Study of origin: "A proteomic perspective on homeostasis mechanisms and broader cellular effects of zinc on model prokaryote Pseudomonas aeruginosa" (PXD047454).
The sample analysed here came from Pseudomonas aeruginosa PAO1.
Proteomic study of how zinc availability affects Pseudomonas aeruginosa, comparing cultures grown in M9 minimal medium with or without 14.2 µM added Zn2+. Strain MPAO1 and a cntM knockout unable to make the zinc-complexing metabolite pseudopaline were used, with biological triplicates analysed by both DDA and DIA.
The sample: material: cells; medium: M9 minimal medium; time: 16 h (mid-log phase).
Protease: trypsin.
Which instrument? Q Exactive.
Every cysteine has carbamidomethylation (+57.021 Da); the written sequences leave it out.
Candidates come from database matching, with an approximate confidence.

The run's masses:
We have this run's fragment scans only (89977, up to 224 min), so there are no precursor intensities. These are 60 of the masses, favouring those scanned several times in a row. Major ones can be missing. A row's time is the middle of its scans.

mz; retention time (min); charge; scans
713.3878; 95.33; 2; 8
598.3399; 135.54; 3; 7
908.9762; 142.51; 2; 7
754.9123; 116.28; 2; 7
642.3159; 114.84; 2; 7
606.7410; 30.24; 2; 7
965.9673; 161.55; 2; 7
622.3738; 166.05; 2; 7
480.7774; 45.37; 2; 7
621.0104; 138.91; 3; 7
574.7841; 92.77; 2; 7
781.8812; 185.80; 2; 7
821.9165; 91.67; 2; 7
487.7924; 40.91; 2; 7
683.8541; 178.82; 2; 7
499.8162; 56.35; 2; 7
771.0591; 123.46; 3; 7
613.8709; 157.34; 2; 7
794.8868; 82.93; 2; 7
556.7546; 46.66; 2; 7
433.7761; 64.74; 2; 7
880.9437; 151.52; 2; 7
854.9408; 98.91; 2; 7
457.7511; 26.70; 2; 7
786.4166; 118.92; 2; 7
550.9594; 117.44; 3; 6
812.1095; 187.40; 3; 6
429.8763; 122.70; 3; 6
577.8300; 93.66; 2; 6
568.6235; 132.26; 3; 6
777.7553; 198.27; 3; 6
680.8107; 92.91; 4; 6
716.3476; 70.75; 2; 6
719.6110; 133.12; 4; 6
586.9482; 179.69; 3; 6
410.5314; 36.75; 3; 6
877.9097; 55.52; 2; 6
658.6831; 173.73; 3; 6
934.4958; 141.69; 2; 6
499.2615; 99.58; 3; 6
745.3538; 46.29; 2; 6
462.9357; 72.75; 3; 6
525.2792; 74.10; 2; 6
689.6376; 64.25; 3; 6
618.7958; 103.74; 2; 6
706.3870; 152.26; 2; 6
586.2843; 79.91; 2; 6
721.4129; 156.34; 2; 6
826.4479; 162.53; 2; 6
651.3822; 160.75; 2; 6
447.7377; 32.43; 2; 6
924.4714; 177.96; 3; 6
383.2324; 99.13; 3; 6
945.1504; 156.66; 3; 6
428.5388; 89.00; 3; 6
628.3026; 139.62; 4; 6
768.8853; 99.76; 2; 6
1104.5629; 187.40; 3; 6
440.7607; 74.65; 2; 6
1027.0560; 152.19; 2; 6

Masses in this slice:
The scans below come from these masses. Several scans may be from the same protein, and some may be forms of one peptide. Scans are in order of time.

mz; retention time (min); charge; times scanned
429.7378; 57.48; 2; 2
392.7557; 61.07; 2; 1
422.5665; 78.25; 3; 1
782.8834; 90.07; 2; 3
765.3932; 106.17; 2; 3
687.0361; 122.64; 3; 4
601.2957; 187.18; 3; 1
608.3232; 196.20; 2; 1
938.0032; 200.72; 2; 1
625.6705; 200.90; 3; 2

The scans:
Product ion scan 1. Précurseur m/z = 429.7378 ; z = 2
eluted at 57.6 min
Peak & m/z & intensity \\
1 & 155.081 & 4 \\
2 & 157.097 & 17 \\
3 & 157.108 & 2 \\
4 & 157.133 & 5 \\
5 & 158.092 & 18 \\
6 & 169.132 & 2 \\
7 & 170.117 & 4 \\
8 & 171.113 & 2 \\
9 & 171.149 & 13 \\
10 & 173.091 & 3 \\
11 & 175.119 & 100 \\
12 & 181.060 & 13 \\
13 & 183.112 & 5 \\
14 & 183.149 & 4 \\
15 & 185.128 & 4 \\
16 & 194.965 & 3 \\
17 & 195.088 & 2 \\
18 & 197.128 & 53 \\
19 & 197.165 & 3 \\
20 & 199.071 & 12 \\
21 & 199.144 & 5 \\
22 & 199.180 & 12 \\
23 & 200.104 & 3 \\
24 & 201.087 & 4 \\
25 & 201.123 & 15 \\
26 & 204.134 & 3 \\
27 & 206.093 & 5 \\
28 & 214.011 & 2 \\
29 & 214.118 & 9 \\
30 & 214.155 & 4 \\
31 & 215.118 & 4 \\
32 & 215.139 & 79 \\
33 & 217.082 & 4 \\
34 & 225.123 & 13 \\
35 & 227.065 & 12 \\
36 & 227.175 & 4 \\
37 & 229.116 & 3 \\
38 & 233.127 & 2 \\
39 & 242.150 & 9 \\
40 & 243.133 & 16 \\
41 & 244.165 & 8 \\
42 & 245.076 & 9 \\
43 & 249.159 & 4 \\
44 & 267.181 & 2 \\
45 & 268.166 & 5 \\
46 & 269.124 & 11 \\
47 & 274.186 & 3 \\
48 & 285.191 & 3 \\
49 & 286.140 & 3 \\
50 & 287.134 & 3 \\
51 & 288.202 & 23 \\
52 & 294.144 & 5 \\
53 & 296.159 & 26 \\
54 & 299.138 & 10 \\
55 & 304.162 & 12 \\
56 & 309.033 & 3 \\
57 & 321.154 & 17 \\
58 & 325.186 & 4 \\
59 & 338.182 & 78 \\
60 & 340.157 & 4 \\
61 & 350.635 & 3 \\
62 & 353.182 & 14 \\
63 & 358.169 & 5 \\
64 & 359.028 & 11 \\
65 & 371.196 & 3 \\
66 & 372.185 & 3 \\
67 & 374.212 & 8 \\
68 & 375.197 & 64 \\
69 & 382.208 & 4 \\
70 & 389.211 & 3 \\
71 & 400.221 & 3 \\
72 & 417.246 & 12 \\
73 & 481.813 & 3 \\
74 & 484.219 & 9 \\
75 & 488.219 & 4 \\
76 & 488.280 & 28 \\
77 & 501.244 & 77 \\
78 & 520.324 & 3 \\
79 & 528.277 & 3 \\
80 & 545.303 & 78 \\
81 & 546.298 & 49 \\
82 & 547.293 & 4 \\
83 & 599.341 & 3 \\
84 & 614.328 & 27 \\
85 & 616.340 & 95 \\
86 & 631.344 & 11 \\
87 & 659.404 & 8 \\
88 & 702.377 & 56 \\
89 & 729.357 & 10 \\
Best candidate: ELAGLAER, 95%
From: FimX (fimX, Q9HUK6)
Peaks accounted for: 175.119 y1+ | 304.162 y2+ | 375.197 y3+ | 488.280 y4+ | 545.303 y5+ | 616.340 y6+ | 243.133 b2+ | 157.108 y1-H2O+ | 158.092 y1-NH3+ | 287.134 y2-NH3+ | 358.169 y3-NH3+ | 528.277 y5-NH3+ | 225.123 b2-H2O+ | 296.159 b3-H2O+ | 353.182 b4-H2O+ | 215.139 a2+ | 157.133 int LA-CO | 171.113 int GL | 173.091 int AE-CO | 185.128 int LA | 201.087 int AE | 242.150 int LAG

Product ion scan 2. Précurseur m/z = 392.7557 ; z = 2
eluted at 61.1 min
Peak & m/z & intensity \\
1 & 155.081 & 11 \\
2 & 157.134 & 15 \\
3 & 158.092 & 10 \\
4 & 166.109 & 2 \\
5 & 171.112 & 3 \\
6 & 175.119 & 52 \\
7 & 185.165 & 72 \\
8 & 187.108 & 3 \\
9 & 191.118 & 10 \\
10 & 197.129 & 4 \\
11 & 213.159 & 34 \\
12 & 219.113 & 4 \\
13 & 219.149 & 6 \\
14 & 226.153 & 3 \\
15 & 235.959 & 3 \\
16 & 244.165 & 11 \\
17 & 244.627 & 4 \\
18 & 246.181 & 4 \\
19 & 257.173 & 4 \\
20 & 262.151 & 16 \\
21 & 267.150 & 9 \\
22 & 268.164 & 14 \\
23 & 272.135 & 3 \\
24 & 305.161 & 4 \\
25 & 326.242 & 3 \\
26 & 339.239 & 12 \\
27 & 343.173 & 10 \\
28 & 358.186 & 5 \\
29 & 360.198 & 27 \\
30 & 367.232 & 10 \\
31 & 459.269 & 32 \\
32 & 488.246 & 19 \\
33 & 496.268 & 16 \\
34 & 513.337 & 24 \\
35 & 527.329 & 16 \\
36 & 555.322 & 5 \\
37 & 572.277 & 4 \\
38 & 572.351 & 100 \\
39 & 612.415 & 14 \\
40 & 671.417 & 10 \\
Best candidate: LVLVANR, 99%
From: FimX (fimX, Q9HUK6)
Peaks accounted for: 175.119 y1+ | 360.198 y3+ | 459.269 y4+ | 572.351 y5+ | 671.417 y6+ | 213.159 b2+ | 326.242 b3+ | 158.092 y1-NH3+ | 272.135 y2-NH3+ | 343.173 y3-NH3+ | 555.322 y5-NH3+ | 185.165 a2+ | 171.112 int VA

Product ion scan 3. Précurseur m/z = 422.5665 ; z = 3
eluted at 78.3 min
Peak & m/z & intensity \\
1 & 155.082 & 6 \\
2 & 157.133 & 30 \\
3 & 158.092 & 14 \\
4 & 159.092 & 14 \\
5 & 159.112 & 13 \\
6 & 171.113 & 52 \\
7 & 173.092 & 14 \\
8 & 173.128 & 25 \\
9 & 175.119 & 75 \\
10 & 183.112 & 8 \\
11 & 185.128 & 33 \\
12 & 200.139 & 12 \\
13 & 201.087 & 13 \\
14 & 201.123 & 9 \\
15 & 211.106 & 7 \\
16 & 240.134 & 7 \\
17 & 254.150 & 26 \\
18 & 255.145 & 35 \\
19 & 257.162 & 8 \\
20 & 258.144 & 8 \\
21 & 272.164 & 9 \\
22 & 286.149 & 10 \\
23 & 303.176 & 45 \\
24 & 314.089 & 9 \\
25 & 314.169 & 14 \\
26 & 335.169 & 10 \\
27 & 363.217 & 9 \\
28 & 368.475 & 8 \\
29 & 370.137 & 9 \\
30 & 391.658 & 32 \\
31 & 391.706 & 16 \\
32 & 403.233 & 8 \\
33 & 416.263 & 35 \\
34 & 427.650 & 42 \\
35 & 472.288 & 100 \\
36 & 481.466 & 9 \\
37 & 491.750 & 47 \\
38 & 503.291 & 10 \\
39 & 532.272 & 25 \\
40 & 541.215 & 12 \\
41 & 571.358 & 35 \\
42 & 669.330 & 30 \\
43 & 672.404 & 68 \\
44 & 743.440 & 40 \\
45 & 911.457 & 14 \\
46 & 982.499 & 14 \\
Best candidate: GLIAELHEQQK, 99%
From: FimX (fimX, Q9HUK6)
Peaks accounted for: 403.233 y3+ | 532.272 y4+ | 669.330 y5+ | 335.169 y5++ | 391.706 y6++ | 911.457 y7+ | 982.499 y8+ | 491.750 y8++ | 171.113 b2+ | 257.162 y2-H2O+ | 258.144 y2-NH3+ | 314.169 int IAE

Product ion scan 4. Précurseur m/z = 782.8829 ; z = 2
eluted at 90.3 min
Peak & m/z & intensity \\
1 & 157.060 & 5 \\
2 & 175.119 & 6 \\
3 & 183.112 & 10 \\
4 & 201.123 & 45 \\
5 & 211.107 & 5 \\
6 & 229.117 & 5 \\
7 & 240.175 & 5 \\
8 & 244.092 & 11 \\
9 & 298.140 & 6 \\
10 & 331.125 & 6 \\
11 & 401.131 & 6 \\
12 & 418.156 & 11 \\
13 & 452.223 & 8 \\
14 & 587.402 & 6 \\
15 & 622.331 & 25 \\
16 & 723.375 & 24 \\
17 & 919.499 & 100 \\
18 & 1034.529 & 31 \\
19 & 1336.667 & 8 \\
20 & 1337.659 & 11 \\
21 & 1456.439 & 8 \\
Best candidate: EVSSQDPVTGLYNR, 99%
From: FimX (fimX, Q9HUK6)
Peaks accounted for: 175.119 y1+ | 452.223 y3+ | 622.331 y5+ | 723.375 y6+ | 919.499 y8+ | 1034.529 y9+ | 1336.667 y12+ | 229.117 b2+ | 211.107 b2-H2O+ | 298.140 b3-H2O+ | 201.123 a2+ | 244.092 int QD | 331.125 int SQD | 418.156 int SSQD | 1337.659 y12+ 13C

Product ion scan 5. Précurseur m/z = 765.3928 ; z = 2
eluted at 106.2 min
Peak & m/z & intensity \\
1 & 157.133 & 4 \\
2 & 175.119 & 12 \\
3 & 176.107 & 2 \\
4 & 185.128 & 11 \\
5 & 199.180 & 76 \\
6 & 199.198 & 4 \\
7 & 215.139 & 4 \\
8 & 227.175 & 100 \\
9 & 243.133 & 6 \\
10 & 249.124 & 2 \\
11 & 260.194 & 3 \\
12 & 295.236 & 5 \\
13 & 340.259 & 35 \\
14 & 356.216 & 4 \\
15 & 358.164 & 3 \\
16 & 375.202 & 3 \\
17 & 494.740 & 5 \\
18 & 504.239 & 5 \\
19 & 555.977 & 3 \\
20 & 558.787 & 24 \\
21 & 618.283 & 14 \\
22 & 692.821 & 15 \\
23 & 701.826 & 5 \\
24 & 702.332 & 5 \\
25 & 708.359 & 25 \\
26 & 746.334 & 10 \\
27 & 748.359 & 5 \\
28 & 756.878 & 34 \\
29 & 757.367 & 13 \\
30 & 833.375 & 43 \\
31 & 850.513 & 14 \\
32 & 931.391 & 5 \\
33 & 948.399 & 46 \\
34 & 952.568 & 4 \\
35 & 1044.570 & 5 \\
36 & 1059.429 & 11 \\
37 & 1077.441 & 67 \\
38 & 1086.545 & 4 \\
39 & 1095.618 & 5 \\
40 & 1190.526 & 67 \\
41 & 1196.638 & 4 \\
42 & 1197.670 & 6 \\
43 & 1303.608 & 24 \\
Best candidate: LLILEDSQNEAER, 99%
From: FimX (fimX, Q9HUK6)
Peaks accounted for: 175.119 y1+ | 375.202 y3+ | 504.239 y4+ | 618.283 y5+ | 746.334 y6+ | 833.375 y7+ | 948.399 y8+ | 1077.441 y9+ | 1190.526 y10+ | 1303.608 y11+ | 227.175 b2+ | 340.259 b3+ | 1059.429 y9-H2O+ | 199.180 a2+ | 756.878 parent-NH3++ | 215.139 int LE-CO | 243.133 int LE | 356.216 int ILE

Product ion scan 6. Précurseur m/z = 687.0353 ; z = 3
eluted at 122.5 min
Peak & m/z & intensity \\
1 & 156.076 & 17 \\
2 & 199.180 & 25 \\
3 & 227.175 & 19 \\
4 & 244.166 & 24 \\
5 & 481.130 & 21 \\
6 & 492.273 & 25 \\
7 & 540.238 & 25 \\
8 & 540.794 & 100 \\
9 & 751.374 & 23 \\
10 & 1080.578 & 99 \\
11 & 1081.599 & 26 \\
Best candidate: LLNPQGQEVPPAEFLHAAK, 60%
From: FimX (fimX, Q9HUK6), if the peptide is right
Peaks accounted for: 492.273 y9++ | 1080.578 y10+ | 540.794 y10++ | 227.175 b2+ | 199.180 a2+ | 540.238 int PQGQE

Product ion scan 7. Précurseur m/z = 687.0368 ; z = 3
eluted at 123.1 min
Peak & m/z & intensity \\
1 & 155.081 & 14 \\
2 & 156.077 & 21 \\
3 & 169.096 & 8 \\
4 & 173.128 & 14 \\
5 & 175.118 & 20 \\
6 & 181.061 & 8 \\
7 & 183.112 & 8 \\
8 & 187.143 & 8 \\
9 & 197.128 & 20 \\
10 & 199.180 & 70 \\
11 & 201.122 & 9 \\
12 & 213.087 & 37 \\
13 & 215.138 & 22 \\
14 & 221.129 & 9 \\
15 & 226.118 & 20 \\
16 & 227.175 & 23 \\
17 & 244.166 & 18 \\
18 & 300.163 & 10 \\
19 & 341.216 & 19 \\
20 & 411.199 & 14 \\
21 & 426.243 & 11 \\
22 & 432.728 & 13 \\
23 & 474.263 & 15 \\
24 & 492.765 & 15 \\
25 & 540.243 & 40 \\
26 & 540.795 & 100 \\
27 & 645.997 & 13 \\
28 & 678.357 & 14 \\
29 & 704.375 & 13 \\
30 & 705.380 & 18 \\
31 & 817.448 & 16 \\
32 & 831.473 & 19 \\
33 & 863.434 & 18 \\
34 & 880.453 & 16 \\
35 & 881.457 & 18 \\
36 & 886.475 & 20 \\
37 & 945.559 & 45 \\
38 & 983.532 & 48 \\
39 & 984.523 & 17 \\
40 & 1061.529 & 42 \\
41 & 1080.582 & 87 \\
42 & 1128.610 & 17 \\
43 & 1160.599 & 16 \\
Best candidate: LLNPQGQEVPPAEFLHAAK, 90%
From: FimX (fimX, Q9HUK6)
Peaks accounted for: 426.243 y4+ | 886.475 y8+ | 983.532 y9+ | 1080.582 y10+ | 540.795 y10++ | 227.175 b2+ | 341.216 b3+ | 880.453 b8+ | 201.122 y2-NH3+ | 863.434 b8-NH3+ | 199.180 a2+ | 169.096 int PA | 197.128 int VP | 226.118 int PQ | 411.199 int PQGQ | 540.243 int PQGQE

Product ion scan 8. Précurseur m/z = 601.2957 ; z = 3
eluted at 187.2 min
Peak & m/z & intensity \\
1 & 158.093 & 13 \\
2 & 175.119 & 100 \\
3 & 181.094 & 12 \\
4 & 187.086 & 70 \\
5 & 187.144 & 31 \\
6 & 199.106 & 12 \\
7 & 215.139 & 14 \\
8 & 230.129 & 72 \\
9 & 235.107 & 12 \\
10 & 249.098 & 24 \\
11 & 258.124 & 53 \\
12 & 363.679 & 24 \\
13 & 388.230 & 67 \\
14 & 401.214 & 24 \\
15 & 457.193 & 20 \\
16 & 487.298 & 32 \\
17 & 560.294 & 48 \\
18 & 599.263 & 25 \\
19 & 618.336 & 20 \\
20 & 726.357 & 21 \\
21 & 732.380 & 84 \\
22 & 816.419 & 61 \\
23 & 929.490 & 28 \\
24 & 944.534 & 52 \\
Best candidate: unassigned
Several fragments fit a peptide of similar m/z: AWPETEAALVNMVAAAR/3 at m/z 600.64, with 175.119 y1+ | 258.124 b2+ | 388.230 y4+ | 487.298 y5+ | 618.336 y6+ | 732.380 y7+ | 944.534 y9+

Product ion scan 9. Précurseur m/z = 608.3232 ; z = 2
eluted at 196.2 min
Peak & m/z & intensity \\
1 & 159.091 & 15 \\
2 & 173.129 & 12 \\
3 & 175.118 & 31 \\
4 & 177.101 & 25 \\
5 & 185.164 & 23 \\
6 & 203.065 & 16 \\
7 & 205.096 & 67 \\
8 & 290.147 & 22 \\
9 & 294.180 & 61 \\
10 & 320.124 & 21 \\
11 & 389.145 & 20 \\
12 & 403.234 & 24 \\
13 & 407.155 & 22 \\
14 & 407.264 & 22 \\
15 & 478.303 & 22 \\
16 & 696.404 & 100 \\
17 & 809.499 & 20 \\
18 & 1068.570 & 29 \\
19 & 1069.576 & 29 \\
Best candidate: FGDSIFAALFK, 99%
From: FimX (fimX, Q9HUK6)
Peaks accounted for: 294.180 y2+ | 407.264 y3+ | 478.303 y4+ | 696.404 y6+ | 1068.570 y10+ | 205.096 b2+ | 320.124 b3+ | 407.155 b4+ | 389.145 b4-H2O+ | 177.101 a2+ | 203.065 int DS | 290.147 int FAA | 403.234 int IFAA | 1069.576 y10+ 13C

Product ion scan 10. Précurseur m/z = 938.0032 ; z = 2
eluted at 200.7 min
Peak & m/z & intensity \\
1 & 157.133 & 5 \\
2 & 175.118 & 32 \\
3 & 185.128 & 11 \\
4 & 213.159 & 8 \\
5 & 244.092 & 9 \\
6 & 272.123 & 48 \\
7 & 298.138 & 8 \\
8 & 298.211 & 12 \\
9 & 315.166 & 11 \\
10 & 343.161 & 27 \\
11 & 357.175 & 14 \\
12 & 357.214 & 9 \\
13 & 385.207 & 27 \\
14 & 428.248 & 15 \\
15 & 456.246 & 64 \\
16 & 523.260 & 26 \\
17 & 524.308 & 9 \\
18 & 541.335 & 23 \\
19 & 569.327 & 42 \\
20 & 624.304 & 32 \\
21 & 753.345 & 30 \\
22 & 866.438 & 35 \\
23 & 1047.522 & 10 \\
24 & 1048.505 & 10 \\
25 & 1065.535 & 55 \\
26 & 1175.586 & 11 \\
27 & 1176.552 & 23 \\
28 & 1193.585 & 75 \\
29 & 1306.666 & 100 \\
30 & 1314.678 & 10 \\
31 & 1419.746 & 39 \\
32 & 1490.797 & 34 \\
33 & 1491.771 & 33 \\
Best candidate: GDVIAILQQALETNSFR, 99%
From: FimX (fimX, Q9HUK6)
Peaks accounted for: 175.118 y1+ | 523.260 y4+ | 624.304 y5+ | 753.345 y6+ | 866.438 y7+ | 1065.535 y9+ | 1193.585 y10+ | 1306.666 y11+ | 1419.746 y12+ | 1490.797 y13+ | 272.123 b3+ | 385.207 b4+ | 456.246 b5+ | 569.327 b6+ | 1047.522 y9-H2O+ | 1048.505 y9-NH3+ | 1175.586 y10-H2O+ | 1176.552 y10-NH3+ | 357.214 a4+ | 428.248 a5+ | 541.335 a6+ | 157.133 int IA-CO | 185.128 int IA | 213.159 int VI | 298.211 int IAI

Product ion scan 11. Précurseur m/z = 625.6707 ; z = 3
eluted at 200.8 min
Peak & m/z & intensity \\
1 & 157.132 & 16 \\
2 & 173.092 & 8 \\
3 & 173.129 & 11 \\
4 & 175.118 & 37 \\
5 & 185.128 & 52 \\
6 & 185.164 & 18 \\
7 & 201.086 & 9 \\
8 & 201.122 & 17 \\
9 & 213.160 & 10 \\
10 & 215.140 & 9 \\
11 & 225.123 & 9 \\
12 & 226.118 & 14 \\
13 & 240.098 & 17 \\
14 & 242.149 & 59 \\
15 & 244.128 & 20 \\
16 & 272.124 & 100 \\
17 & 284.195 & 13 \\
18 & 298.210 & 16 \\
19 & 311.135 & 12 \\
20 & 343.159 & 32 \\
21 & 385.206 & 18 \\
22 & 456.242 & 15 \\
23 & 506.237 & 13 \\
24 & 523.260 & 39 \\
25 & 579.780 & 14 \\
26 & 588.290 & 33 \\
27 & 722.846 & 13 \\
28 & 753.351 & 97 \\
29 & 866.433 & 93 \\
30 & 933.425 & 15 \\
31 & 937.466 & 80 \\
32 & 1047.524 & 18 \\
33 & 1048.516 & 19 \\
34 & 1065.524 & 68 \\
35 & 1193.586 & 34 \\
The same neutral mass as scan 10, in a different charge state and at about the same time. Recurring here: scan 10's b4+, b5+, y1+, y4+, y6+, y7+, y9+ and y10+.
Best candidate: GDVIAILQQALETNSFR, 99%
From: FimX (fimX, Q9HUK6)
Peaks accounted for: 175.118 y1+ | 523.260 y4+ | 753.351 y6+ | 866.433 y7+ | 937.466 y8+ | 1065.524 y9+ | 1193.586 y10+ | 272.124 b3+ | 385.206 b4+ | 456.242 b5+ | 506.237 y4-NH3+ | 1047.524 y9-H2O+ | 588.290 y10-H2O++ | 244.128 a3+ | 157.132 int IA-CO | 185.128 int IA | 185.164 int VI-CO | 213.160 int VI | 242.149 int LQ | 284.195 int VIA | 298.210 int IAI

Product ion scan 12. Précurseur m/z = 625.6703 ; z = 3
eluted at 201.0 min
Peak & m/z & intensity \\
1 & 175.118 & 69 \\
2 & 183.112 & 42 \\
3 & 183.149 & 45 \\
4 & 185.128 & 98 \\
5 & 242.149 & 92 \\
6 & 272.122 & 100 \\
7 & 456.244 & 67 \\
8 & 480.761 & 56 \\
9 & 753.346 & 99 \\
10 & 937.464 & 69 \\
The same precursor as scan 11 and at about the same time. Shared peaks include scan 11's b3+, b5+, y1+, y6+ and y8+.
Best candidate: GDVIAILQQALETNSFR, 90%
From: FimX (fimX, Q9HUK6)
Peaks accounted for: 175.118 y1+ | 753.346 y6+ | 937.464 y8+ | 272.122 b3+ | 456.244 b5+ | 185.128 int IA | 242.149 int LQ

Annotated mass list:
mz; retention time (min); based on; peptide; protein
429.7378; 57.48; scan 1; ELAGLAER; fimX
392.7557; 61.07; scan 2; LVLVANR; fimX
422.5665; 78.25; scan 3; GLIAELHEQQK; fimX
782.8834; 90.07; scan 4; EVSSQDPVTGLYNR; fimX
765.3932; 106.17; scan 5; LLILEDSQNEAER; fimX
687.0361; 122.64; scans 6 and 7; LLNPQGQEVPPAEFLHAAK; fimX
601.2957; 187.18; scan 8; unknown; -
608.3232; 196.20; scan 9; FGDSIFAALFK; fimX
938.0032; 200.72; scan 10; GDVIAILQQALETNSFR; fimX
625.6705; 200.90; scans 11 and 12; GDVIAILQQALETNSFR; fimX

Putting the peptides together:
- Scans 1, 2, 3, 4, 5, 7, 9, 10, 11 and 12: 8 peptides of FimX (fimX, Q9HUK6). These scans cover residues 10-22, 115-129, 265-278, 345-355, 441-457, 480-498 and 636-646 of its 691 residues. Scan 6 may belong here too.